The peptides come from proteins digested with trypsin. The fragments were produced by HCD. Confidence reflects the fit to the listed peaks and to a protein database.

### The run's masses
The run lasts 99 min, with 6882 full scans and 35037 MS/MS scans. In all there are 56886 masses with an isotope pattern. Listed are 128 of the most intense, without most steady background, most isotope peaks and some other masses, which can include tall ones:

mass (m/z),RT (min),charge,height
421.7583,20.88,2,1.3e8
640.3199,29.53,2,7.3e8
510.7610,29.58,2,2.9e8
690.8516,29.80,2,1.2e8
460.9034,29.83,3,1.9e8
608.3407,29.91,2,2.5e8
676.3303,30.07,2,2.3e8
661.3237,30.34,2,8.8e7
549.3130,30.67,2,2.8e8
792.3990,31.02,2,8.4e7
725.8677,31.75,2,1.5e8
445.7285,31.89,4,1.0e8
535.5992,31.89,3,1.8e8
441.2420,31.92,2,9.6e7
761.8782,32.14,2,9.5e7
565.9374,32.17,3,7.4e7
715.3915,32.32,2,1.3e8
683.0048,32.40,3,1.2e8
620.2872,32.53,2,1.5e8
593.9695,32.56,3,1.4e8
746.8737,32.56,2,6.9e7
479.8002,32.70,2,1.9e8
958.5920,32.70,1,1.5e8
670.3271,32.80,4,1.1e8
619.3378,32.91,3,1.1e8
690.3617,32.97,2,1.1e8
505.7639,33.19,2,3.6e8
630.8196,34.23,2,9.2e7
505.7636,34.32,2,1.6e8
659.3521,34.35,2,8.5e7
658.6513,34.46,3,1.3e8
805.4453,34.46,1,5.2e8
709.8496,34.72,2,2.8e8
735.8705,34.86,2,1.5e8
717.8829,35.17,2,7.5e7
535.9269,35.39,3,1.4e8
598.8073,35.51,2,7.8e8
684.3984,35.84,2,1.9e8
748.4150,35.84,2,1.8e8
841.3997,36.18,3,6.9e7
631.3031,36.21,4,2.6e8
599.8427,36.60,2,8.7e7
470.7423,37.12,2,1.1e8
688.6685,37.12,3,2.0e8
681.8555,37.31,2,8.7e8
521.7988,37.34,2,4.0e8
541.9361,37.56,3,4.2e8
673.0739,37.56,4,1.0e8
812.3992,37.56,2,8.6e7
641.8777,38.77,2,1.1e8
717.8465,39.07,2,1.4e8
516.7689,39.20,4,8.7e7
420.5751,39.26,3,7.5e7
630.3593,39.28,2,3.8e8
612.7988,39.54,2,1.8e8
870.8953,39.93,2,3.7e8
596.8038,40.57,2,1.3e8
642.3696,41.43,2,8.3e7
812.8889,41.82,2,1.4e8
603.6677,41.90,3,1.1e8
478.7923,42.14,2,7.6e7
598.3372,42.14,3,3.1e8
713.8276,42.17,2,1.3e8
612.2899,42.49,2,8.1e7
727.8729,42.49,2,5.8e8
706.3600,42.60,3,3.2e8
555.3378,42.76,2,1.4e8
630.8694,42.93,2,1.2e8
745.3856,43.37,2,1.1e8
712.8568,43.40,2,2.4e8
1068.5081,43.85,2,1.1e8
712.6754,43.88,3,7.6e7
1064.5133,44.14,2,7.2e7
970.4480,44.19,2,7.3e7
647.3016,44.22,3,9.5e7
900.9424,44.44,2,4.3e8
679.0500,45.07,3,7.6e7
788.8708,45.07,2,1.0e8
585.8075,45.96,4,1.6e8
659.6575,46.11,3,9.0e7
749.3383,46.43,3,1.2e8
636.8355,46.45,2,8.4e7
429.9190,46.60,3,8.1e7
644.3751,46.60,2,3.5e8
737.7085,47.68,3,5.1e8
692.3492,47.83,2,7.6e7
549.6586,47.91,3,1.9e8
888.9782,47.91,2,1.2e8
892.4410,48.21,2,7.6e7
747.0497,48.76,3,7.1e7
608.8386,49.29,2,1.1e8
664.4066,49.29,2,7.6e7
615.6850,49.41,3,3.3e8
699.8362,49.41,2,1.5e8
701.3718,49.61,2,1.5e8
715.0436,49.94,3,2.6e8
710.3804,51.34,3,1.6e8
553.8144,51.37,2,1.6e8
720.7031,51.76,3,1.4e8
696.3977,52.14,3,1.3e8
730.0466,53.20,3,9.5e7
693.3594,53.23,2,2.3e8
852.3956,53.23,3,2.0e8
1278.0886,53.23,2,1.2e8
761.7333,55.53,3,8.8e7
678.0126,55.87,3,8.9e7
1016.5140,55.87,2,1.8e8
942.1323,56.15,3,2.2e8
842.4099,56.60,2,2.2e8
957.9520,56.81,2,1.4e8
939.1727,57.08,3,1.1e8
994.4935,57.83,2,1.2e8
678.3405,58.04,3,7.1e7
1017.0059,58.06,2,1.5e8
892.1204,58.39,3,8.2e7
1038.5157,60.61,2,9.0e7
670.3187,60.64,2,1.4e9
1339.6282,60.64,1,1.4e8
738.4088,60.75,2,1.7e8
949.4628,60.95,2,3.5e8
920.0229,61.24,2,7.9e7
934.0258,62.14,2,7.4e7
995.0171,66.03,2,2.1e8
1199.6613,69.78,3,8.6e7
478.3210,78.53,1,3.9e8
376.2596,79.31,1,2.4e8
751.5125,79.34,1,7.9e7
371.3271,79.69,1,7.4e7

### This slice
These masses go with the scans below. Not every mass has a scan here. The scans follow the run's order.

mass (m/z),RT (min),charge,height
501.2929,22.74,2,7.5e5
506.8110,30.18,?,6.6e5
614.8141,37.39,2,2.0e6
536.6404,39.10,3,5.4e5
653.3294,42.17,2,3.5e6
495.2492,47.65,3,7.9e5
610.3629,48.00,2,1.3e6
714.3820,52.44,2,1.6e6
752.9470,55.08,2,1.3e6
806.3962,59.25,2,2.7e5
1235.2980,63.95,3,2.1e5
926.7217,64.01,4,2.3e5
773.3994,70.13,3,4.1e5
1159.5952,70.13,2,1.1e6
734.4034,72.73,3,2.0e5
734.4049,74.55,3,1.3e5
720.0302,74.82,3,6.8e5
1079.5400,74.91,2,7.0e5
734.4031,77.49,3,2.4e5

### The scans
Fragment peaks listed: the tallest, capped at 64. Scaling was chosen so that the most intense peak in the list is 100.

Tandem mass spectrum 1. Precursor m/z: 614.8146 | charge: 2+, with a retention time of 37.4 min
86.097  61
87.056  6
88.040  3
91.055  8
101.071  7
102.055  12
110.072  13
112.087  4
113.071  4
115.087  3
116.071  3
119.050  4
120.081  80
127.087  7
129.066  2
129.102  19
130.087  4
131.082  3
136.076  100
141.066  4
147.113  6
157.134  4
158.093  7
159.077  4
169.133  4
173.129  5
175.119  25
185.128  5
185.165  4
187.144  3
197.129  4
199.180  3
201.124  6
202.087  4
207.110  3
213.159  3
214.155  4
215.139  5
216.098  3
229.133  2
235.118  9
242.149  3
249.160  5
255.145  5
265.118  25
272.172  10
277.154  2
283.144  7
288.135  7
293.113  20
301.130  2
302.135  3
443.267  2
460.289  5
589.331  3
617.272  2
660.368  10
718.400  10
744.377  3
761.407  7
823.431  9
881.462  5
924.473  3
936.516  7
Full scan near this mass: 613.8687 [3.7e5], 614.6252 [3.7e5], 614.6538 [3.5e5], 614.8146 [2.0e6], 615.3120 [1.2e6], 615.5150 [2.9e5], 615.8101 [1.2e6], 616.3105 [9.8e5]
Matched peaks:
- 86.097: imm L/I
- 102.055: imm E
- 112.087: imm R-NH3
- 136.076: imm Y
- 157.134: internal LA-CO
- 158.093: y1-NH3
- 175.119: y1
- 185.128: internal LA
- 187.144: internal TL-CO
- 197.129: internal TL-H2O
- 215.139: internal TL
- 229.133: y2-NH3
- 249.160: internal LY-CO
- 265.118: a2
- 277.154: internal LY
- 293.113: b2
- 302.135: internal AET
- 460.289: y4
- 589.331: y5
- 660.368: y6
- 823.431: y7
- 936.516: y8
Likeliest peptide: YELYAETLAR
Match confidence: near certain, 99%

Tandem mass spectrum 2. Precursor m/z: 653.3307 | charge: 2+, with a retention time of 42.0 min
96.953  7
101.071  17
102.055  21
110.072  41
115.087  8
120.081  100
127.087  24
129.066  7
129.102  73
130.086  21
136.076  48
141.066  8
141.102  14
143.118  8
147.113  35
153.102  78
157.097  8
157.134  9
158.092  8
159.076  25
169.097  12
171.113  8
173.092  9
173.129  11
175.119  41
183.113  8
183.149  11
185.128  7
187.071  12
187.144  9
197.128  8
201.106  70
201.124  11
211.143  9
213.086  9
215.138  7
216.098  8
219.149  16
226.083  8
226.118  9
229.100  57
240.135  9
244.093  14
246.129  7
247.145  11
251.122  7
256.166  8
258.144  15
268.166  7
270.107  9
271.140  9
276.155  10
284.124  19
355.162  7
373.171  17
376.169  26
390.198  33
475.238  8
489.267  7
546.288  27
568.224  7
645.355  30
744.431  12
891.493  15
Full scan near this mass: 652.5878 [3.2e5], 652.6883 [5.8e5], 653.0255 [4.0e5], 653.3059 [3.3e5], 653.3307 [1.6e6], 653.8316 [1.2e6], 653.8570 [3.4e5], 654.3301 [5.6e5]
Matched peaks:
- 102.055: imm E
- 120.081: imm F
- 129.102: y1-H2O
- 130.086: y1-NH3
- 147.113: y1
- 159.076: a2
- 187.071: b2
- 256.166: internal VVG
- 258.144: y2-H2O
- 271.140: internal GVN
- 276.155: y2
- 284.124: b3
- 373.171: y3-NH3
- 376.169: internal PMF
- 390.198: y3
- 475.238: internal PMFV
- 489.267: y4
- 546.288: y5
- 645.355: y6
- 744.431: y7
- 891.493: y8
Likeliest peptide: DAPMFVVGVNEK
Match confidence: near certain, 99%

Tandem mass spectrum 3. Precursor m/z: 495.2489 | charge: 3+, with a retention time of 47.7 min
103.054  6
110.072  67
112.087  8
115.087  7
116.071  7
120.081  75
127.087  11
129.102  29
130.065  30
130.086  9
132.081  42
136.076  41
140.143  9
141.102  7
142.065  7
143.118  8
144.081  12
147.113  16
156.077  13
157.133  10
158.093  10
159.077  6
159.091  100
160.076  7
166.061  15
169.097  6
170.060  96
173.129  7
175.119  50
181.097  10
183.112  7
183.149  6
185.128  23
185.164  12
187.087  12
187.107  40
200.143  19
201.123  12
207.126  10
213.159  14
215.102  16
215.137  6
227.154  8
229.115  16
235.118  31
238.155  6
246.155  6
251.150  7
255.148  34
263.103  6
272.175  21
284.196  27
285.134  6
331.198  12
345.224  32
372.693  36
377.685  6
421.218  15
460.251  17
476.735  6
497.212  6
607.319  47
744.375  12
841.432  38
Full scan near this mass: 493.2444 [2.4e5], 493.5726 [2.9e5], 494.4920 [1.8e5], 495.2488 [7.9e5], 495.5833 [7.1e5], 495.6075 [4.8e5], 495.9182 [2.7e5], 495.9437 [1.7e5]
Matched peaks:
- 110.072: imm H
- 112.087: imm R-NH3
- 120.081: imm F
- 158.093: y1-NH3
- 159.091: imm W
- 175.119: y1
- 187.107: internal DV-CO
- 207.126: internal PH-CO
- 215.102: internal DV
- 235.118: internal PH
- 246.155: y2
- 263.103: internal FD
- 272.175: a2
- 285.134: internal HF
- 345.224: y3
- 372.693: y6²⁺
- 421.218: y7²⁺
- 460.251: y4
- 476.735: y8-H2O²⁺
- 497.212: internal PHFD
- 607.319: y5
- 744.375: y6
- 841.432: y7
Likeliest peptide: WLDVEPHFDVAR
Match confidence: near certain, 99%

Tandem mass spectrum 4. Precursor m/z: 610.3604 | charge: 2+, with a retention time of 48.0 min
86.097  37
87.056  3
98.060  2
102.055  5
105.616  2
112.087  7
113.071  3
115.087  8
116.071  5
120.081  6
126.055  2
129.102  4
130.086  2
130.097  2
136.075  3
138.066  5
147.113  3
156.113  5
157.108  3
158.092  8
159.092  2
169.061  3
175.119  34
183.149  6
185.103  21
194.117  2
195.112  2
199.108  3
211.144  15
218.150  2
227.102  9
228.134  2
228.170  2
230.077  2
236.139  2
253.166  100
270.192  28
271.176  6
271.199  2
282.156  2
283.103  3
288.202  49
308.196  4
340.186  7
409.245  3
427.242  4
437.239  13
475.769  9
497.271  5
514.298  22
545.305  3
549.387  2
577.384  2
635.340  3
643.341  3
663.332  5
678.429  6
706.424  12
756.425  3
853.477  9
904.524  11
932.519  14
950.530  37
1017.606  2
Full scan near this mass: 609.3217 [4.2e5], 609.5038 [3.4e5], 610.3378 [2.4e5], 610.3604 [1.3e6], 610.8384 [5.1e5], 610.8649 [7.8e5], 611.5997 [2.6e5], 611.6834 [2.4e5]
Matched peaks:
- 86.097: imm L/I
- 102.055: imm E
- 112.087: imm R-NH3
- 157.108: y1-H2O
- 158.092: y1-NH3
- 175.119: y1
- 183.149: internal PL-CO
- 195.112: internal PP
- 199.108: internal EP-CO
- 211.144: internal PL
- 227.102: internal EP
- 253.166: b2-NH3
- 270.192: b2
- 271.176: y2-NH3
- 288.202: y2
- 308.196: internal PPL
- 340.186: internal PLE
- 427.242: y7²⁺
- 437.239: internal PPLE
- 475.769: y8²⁺
- 497.271: y4-NH3
- 514.298: y4
- 545.305: y9-NH3²⁺
- 549.387: a5
- 577.384: b5
- 643.341: y5
- 663.332: internal PPLEPE
- 678.429: a6
- 706.424: b6
- 756.425: y6
- 853.477: y7
- 904.524: a8
- 932.519: b8
- 950.530: y8
Likeliest peptide: IRPPLEPEIR
Match confidence: near certain, 99%

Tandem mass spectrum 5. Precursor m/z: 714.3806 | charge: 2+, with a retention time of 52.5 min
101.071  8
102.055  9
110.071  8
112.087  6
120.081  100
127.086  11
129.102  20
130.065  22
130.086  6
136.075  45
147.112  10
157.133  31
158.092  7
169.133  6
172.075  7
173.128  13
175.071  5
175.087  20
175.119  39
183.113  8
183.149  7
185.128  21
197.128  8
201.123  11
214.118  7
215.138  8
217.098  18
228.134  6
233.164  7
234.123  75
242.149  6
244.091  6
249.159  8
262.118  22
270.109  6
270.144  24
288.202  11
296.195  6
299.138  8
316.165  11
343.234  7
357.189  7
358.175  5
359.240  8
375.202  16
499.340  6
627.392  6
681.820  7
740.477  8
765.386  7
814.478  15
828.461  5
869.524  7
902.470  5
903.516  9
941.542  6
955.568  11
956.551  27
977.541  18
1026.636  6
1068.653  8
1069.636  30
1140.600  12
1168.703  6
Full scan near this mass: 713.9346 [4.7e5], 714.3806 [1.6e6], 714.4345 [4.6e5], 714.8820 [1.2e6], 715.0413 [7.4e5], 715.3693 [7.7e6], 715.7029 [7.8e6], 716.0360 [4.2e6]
Matched peaks:
- 102.055: imm E
- 112.087: imm R-NH3
- 136.075: imm Y
- 158.092: y1-NH3
- 175.071: b2
- 175.119: y1
- 270.144: b3-H2O
- 288.202: y2
- 359.240: y3
- 814.478: y7
- 977.541: y8
- 1140.600: y9
Likeliest peptide: SSLYYVNLEAIR
Match confidence: near certain, 99%

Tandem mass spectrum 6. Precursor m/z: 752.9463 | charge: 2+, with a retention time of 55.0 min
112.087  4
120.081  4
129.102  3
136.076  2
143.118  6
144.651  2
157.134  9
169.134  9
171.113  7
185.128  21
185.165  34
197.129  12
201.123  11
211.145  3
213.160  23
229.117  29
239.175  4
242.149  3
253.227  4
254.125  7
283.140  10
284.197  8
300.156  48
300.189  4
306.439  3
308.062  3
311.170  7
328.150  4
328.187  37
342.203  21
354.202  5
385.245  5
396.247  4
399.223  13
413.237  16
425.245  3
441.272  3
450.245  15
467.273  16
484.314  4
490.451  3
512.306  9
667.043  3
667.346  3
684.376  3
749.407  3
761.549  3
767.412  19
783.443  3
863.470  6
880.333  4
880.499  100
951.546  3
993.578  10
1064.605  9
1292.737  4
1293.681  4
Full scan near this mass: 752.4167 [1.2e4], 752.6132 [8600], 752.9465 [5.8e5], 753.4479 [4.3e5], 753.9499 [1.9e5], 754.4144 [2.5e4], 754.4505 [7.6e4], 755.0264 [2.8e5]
Matched peaks:
- 112.087: imm R-NH3
- 157.134: internal LA-CO
- 169.134: internal PV-CO
- 185.128: internal LA
- 185.165: a2
- 197.129: internal PV
- 201.123: internal LD-CO
- 211.145: internal IP
- 213.160: b2
- 229.117: internal LD
- 242.149: y2-H2O
- 283.140: internal PGQ
- 300.156: y3-NH3
- 300.189: a3
- 311.170: internal PVN
- 328.187: b3
- 342.203: internal LDL
- 413.237: internal LDLA
- 441.272: b4
- 467.273: internal PVNR
- 484.314: a5
- 512.306: b5
- 667.346: y6-NH3
- 684.376: y6
- 783.443: y7
- 863.470: y8-NH3
- 880.499: y8
- 993.578: y9
- 1064.605: y10
- 1292.737: y12
Likeliest peptide: VLDLAIPVNRPGQL
Match confidence: long shot, 35%
Competing matches: VLDLAIPVNRPGQI - long shot, 30%; VLDLALPVNRPGQL - long shot, 30%
These differ only by I and L, which have the same mass.

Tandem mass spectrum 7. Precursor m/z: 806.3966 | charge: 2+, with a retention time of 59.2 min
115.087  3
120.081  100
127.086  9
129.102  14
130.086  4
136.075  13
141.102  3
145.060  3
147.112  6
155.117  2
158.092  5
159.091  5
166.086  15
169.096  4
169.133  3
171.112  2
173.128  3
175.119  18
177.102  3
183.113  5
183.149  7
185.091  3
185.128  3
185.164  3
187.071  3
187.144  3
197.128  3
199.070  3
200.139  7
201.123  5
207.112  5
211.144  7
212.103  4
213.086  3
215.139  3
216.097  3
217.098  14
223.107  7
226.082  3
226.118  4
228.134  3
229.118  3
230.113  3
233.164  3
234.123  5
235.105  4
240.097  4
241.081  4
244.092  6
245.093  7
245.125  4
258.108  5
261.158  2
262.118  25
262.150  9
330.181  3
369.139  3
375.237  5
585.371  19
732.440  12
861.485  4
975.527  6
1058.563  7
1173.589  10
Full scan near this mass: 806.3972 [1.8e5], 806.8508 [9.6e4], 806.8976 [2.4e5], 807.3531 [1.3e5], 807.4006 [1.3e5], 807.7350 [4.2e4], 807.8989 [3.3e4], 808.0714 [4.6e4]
Matched peaks:
- 120.081: imm F
- 158.092: y1-NH3
- 173.128: internal LS-CO
- 175.119: y1
- 183.113: internal LS-H2O
- 183.149: internal PI-CO
- 200.139: internal NI-CO
- 201.123: internal LS
- 211.144: internal PI
- 216.097: internal NE-CO
- 226.082: internal NE-H2O
- 228.134: internal NI
- 229.118: internal ID
- 234.123: a2
- 244.092: internal NE
- 245.093: b2-NH3
- 245.125: y2-NH3
- 262.118: b2
- 262.150: y2
- 375.237: y3
- 585.371: y5
- 732.440: y6
- 861.485: y7
- 975.527: y8
- 1058.563: y9-CH4SO
- 1173.589: y10-CH4SO
Likeliest peptide: FNIDM[Oxidation]NEFPILSR
Match confidence: near certain, 99%

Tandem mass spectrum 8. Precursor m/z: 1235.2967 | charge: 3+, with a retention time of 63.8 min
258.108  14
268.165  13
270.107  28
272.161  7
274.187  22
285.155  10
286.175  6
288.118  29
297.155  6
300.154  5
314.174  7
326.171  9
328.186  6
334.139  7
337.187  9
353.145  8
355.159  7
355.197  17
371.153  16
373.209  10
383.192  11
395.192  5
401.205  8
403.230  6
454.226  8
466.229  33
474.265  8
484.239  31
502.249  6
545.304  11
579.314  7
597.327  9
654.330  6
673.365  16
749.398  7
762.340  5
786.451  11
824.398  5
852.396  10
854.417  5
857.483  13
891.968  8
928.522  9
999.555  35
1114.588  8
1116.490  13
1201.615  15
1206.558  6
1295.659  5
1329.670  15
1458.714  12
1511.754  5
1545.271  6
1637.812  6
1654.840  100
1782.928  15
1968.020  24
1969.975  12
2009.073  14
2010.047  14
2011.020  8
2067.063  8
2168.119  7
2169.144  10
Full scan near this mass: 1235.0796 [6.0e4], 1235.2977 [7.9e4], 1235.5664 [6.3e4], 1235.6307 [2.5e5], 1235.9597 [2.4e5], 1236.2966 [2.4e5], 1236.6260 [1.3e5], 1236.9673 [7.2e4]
Matched peaks:
- 258.108: internal EQ
- 268.165: internal ALT-H2O
- 270.107: b3-H2O
- 272.161: internal SAL
- 274.187: y2
- 285.155: internal VGQ
- 286.175: internal ALT
- 288.118: b3
- 300.154: internal IGE
- 326.171: internal PVE
- 328.186: y6-H2O²⁺
- 337.187: y6²⁺
- 373.209: a4
- 383.192: b4-H2O
- 401.205: b4
- 403.230: y3
- 454.226: internal PVEQ
- 474.265: y4
- 484.239: b5-H2O
- 502.249: b5
- 545.304: y5
- 597.327: b6-H2O
- 673.365: y6
- 786.451: y7
- 854.417: b9-H2O
- 857.483: y8
- 891.968: y17²⁺
- 928.522: y9
- 999.555: y10
- 1114.588: y11
- 1201.615: y12
- 1295.659: b25²⁺
- 1329.670: y13
- 1458.714: y14
- 1545.271: y30²⁺
- 1637.812: b16
- 1654.840: y16
- 1782.928: y17
- 1968.020: y19
- 2067.063: y20
- 2168.119: y21
Likeliest peptide: ESALTIGEALEATSYTVGQKPVEQSDAAAIQAAEVR
Match confidence: near certain, 99%

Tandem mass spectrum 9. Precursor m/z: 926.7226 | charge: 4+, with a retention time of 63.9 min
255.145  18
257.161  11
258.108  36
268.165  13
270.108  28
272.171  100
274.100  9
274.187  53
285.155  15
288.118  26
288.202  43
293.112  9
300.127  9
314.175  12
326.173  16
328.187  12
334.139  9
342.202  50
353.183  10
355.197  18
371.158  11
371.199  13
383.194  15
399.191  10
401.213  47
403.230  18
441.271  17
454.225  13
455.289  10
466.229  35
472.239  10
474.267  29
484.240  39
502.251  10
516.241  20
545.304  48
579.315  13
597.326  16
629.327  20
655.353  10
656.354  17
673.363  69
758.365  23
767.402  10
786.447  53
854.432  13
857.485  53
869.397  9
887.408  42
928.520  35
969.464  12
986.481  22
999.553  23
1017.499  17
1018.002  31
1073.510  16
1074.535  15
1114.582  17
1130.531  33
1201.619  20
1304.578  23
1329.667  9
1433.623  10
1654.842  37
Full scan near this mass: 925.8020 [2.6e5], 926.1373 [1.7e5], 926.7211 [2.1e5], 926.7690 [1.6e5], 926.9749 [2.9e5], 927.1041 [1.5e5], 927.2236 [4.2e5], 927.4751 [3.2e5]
The same neutral mass as scan 8, at another charge and at about the same time. Shared peaks include scan 8's y6, y7, y8, y9, y10, y12, y13 and y16.
Matched peaks:
- 257.161: y2-NH3
- 258.108: internal EQ
- 270.108: b3-H2O
- 274.187: y2
- 285.155: internal VGQ
- 288.118: b3
- 326.173: internal PVE
- 383.194: b4-H2O
- 403.230: y3
- 474.267: y4
- 484.240: b5-H2O
- 502.251: b5
- 545.304: y5
- 597.326: b6-H2O
- 655.353: y6-H2O
- 673.363: y6
- 786.447: y7
- 854.432: b9-H2O
- 857.485: y8
- 928.520: y9
- 999.553: y10
- 1201.619: y12
- 1329.667: y13
- 1654.842: y16
Likeliest peptide: ESALTIGEALEATSYTVGQKPVEQSDAAAIQAAEVR
Match confidence: very likely, 90%

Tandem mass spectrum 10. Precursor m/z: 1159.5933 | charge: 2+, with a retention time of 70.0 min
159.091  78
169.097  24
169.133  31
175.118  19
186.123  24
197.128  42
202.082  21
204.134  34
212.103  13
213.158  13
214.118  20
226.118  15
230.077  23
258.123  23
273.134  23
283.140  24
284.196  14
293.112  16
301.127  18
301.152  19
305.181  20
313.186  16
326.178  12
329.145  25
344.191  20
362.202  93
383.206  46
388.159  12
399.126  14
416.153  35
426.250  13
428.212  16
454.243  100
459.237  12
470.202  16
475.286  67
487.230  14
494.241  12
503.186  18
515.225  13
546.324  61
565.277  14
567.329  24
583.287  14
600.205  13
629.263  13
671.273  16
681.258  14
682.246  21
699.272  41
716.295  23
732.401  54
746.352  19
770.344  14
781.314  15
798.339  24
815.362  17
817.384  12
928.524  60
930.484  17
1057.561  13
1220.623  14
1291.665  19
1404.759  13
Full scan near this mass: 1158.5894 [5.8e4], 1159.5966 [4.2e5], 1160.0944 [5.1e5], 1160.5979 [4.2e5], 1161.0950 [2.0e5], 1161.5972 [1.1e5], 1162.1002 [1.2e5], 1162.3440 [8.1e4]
Matched peaks:
- 159.091: imm W
- 169.097: b2-H2O
- 169.133: internal PV-CO
- 186.123: y2-H2O
- 197.128: internal PV
- 202.082: internal SN
- 204.134: y2
- 213.158: internal VL
- 214.118: internal NV
- 230.077: internal DN
- 258.123: internal WA
- 273.134: internal NW-CO
- 283.140: b3-H2O
- 284.196: internal VLA
- 293.112: internal YE
- 301.127: internal NW
- 301.152: b3
- 305.181: y3
- 313.186: internal NVV
- 329.145: internal DNV
- 344.191: y4-H2O
- 362.202: y4
- 383.206: internal PVW
- 388.159: internal SNW
- 416.153: internal NWD
- 428.212: internal DNVV
- 454.243: internal PVWA
- 459.237: a4
- 470.202: b4-NH3
- 475.286: y5
- 487.230: b4
- 503.186: internal SNWD
- 515.225: internal WDNV
- 546.324: y6
- 567.329: internal PVWAI
- 699.272: b6-NH3
- 716.295: b6
- 732.401: y7
- 798.339: b7-NH3
- 815.362: b7
- 928.524: y9
- 1057.561: y10
- 1220.623: y11
- 1291.665: y12
- 1404.759: y13
Likeliest peptide: VSNWDNVVLAYEPVWAIGTGK
Match confidence: near certain, 99%

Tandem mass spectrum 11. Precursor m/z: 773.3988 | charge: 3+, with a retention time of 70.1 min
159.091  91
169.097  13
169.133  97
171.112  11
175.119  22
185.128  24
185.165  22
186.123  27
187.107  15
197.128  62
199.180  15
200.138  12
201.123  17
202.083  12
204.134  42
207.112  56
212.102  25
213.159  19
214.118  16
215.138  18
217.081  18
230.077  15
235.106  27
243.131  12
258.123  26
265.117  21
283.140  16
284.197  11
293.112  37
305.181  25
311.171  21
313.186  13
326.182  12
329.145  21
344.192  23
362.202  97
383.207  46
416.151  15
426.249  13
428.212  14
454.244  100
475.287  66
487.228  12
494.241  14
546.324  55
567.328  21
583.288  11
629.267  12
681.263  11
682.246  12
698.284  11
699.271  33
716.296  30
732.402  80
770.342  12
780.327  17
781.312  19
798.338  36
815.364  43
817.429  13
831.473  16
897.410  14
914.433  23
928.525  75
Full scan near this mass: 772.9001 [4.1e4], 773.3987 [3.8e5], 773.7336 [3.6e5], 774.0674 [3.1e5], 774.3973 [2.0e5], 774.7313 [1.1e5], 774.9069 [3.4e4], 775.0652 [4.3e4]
The same neutral mass as scan 10, at another charge and at about the same time. The peaks in common include scan 10's b7, y2, y3, y4, y5, y6, y7 and y9.
Matched peaks:
- 159.091: imm W
- 169.097: b2-H2O
- 169.133: internal PV-CO
- 171.112: internal IG
- 185.128: internal LA
- 185.165: internal VL-CO
- 186.123: y2-H2O
- 187.107: b2
- 197.128: internal PV
- 202.083: internal SN
- 204.134: y2
- 207.112: internal AY-CO
- 213.159: internal VL
- 214.118: internal NV
- 230.077: internal DN
- 235.106: internal AY
- 258.123: internal WA
- 265.117: internal YE-CO
- 283.140: b3-H2O
- 284.197: internal VLA
- 293.112: internal YE
- 305.181: y3
- 313.186: internal NVV
- 329.145: internal DNV
- 344.192: y4-H2O
- 362.202: y4
- 383.207: internal PVW
- 428.212: internal DNVV
- 454.244: internal PVWA
- 475.287: y5
- 487.228: b4
- 546.324: y6
- 567.328: internal PVWAI
- 698.284: b6-H2O
- 699.271: b6-NH3
- 716.296: b6
- 732.402: y7
- 798.338: b7-NH3
- 815.364: b7
- 831.473: y8
- 897.410: b8-NH3
- 914.433: b8
- 928.525: y9
Likeliest peptide: VSNWDNVVLAYEPVWAIGTGK
Match confidence: near certain, 99%

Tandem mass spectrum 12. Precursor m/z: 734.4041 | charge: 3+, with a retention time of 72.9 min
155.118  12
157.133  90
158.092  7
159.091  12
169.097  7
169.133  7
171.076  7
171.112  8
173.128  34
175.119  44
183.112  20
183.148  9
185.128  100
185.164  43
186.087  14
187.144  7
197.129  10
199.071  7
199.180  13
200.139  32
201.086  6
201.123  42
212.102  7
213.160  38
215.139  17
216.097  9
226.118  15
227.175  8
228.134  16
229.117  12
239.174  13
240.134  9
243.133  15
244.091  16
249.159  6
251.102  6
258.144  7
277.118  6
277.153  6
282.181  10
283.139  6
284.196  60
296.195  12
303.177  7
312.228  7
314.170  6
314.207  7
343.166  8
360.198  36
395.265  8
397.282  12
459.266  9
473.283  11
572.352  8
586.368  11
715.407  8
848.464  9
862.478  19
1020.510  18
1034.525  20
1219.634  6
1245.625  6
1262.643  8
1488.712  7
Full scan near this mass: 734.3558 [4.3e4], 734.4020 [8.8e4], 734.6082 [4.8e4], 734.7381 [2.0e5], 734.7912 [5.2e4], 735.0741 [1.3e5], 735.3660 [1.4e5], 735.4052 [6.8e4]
Matched peaks: no ion series assigned
Likeliest peptide: unidentified

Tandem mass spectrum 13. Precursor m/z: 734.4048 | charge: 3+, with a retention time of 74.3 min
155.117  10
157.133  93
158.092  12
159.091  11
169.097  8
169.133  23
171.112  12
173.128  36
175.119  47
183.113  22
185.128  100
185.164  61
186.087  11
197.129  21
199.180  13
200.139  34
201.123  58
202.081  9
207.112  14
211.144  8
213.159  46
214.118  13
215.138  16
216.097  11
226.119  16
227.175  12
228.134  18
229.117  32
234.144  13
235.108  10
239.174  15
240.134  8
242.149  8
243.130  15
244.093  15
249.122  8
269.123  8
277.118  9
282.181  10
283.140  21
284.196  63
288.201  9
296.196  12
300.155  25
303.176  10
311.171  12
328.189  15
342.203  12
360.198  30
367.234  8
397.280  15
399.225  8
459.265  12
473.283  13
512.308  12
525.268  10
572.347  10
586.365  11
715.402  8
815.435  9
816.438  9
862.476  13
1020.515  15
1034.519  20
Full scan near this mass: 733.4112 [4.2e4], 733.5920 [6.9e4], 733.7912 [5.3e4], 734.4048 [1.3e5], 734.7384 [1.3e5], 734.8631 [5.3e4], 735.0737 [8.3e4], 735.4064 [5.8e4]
Matched peaks: no ion series assigned
Likeliest peptide: unassigned

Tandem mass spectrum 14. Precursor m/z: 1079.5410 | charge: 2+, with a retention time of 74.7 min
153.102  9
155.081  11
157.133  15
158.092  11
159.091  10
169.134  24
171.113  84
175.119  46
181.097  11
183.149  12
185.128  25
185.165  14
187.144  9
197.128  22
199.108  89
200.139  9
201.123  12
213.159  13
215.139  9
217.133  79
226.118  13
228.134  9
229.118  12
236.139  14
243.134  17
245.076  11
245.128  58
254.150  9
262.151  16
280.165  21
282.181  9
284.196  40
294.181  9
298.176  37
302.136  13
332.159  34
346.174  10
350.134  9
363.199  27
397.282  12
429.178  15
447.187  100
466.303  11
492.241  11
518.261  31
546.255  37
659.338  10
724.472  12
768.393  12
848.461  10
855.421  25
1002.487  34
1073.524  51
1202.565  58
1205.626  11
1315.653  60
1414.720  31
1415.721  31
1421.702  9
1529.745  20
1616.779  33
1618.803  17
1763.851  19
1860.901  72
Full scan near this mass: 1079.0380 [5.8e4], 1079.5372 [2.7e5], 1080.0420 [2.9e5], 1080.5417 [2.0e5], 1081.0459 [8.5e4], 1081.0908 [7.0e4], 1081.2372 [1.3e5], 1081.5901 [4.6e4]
Matched peaks:
- 158.092: y1-NH3
- 169.134: internal PV-CO
- 171.113: a2
- 175.119: y1
- 181.097: b2-H2O
- 185.165: internal VI-CO
- 197.128: internal PV
- 199.108: b2
- 213.159: internal VI
- 215.139: internal IE-CO
- 217.133: internal PF-CO
- 243.134: internal IE
- 245.128: internal PF
- 262.151: y2
- 280.165: b3-H2O
- 294.181: internal PVP
- 298.176: b3
- 302.136: internal SDV
- 332.159: internal PFS
- 346.174: y3-NH3
- 350.134: internal FSD
- 363.199: y3
- 447.187: internal PFSD
- 492.241: y4
- 546.255: internal PFSDV
- 659.338: internal PFSDVI
- 768.393: y6
- 855.421: y7
- 1002.487: y8
- 1073.524: y9
- 1202.565: y10
- 1315.653: y11
- 1414.720: y12
- 1415.721: y12 M+1
- 1529.745: y13
- 1616.779: y14
- 1763.851: y15
- 1860.901: y16
Likeliest peptide: TPVPFSDVIEAFSYLETSR
Match confidence: near certain, 99%

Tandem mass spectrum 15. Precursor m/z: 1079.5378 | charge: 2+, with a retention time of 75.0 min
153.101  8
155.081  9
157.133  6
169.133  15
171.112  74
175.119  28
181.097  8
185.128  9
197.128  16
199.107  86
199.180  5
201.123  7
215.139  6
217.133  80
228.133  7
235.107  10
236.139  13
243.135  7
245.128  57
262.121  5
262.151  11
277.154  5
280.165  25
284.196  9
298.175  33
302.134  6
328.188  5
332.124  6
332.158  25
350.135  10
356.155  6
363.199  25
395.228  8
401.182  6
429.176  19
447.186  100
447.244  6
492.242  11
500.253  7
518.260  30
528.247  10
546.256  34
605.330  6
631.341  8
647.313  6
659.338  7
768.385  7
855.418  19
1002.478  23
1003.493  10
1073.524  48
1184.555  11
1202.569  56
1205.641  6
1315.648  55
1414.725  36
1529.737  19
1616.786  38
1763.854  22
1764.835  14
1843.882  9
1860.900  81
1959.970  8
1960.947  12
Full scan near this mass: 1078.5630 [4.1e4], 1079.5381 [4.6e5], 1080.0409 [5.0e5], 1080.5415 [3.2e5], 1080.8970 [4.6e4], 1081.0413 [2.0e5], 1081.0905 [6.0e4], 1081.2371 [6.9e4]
Same precursor as scan 14 and at about the same time. The peaks in common include scan 14's y9, y10, y11, y12, y13, y14, y15 and y16.
Matched peaks:
- 169.133: internal PV-CO
- 171.112: a2
- 175.119: y1
- 181.097: b2-H2O
- 197.128: internal PV
- 199.107: b2
- 215.139: internal IE-CO
- 235.107: internal FS
- 243.135: internal IE
- 245.128: y2-NH3
- 262.151: y2
- 277.154: internal YL
- 280.165: b3-H2O
- 298.175: b3
- 302.134: internal SDV
- 328.188: internal DVI
- 332.124: internal FSD-H2O
- 332.158: internal PFS
- 350.135: internal FSD
- 363.199: y3
- 395.228: b4
- 447.186: internal PFSD
- 492.242: y4
- 546.256: internal PFSDV
- 605.330: y5
- 659.338: internal PFSDVI
- 768.385: y6
- 855.418: y7
- 1002.478: y8
- 1073.524: y9
- 1184.555: y10-H2O
- 1202.569: y10
- 1315.648: y11
- 1414.725: y12
- 1529.737: y13
- 1616.786: y14
- 1763.854: y15
- 1843.882: y16-NH3
- 1860.900: y16
- 1959.970: y17
Likeliest peptide: TPVPFSDVIEAFSYLETSR
Match confidence: near certain, 99%

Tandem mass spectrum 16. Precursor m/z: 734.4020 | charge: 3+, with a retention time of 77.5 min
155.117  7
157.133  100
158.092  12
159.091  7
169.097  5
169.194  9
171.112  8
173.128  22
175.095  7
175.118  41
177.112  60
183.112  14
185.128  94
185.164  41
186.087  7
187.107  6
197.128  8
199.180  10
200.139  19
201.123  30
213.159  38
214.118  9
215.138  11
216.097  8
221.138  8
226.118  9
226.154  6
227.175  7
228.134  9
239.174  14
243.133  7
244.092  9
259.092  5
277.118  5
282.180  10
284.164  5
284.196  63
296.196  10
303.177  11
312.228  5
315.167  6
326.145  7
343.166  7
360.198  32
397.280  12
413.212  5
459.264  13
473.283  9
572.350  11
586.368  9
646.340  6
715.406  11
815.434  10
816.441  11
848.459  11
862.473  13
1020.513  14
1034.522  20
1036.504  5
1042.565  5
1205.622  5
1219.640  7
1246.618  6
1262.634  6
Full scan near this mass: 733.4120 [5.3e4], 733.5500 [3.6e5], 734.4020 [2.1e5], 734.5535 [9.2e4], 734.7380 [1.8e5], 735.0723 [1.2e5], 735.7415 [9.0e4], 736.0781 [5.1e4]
Matched peaks:
- 157.133: a2
- 158.092: y1-NH3
- 173.128: internal VT-CO
- 175.118: y1
- 183.112: internal VT-H2O
- 185.128: b2
- 185.164: internal IV-CO
- 186.087: internal GQ
- 201.123: internal VT
- 213.159: internal IV
- 214.118: internal VN
- 215.138: internal EL-CO
- 216.097: internal NE-CO
- 243.133: internal EL
- 244.092: internal NE
- 277.118: internal FE
- 284.196: b3
- 303.177: y2
- 312.228: internal VIV
- 315.167: internal TVN
- 360.198: y3
- 397.280: b4
- 459.264: y4
- 572.350: y5
- 848.459: y7
- 1020.513: y9
- 1205.622: y10
- 1262.634: y11
Likeliest peptide: AIVIVTVNEGK[Carbamidomethyl]GDFELVGQR
Match confidence: toss-up, 60%
Competing matches: AIVIVTVNE[Carbamidomethyl]GKGDFELVGQR - long shot, 5%
These differ only in where the modification sits.

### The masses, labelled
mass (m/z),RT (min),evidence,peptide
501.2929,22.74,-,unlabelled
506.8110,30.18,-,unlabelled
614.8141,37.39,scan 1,YELYAETLAR
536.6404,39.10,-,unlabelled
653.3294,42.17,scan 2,DAPMFVVGVNEK
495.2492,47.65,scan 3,WLDVEPHFDVAR
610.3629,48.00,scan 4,IRPPLEPEIR
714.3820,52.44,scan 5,SSLYYVNLEAIR
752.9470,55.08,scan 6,VLDLAIPVNRPGQL (I or L uncertain)
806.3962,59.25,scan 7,FNIDM[Oxidation]NEFPILSR
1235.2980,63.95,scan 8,ESALTIGEALEATSYTVGQKPVEQSDAAAIQAAEVR
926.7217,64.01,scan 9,ESALTIGEALEATSYTVGQKPVEQSDAAAIQAAEVR
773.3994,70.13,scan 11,VSNWDNVVLAYEPVWAIGTGK
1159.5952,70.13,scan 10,VSNWDNVVLAYEPVWAIGTGK
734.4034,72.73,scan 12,unlabelled
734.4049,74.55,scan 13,unlabelled
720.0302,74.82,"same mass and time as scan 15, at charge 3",TPVPFSDVIEAFSYLETSR
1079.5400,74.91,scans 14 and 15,TPVPFSDVIEAFSYLETSR
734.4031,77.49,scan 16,AIVIVTVNEGK[Carbamidomethyl]GDFELVGQR (uncertain)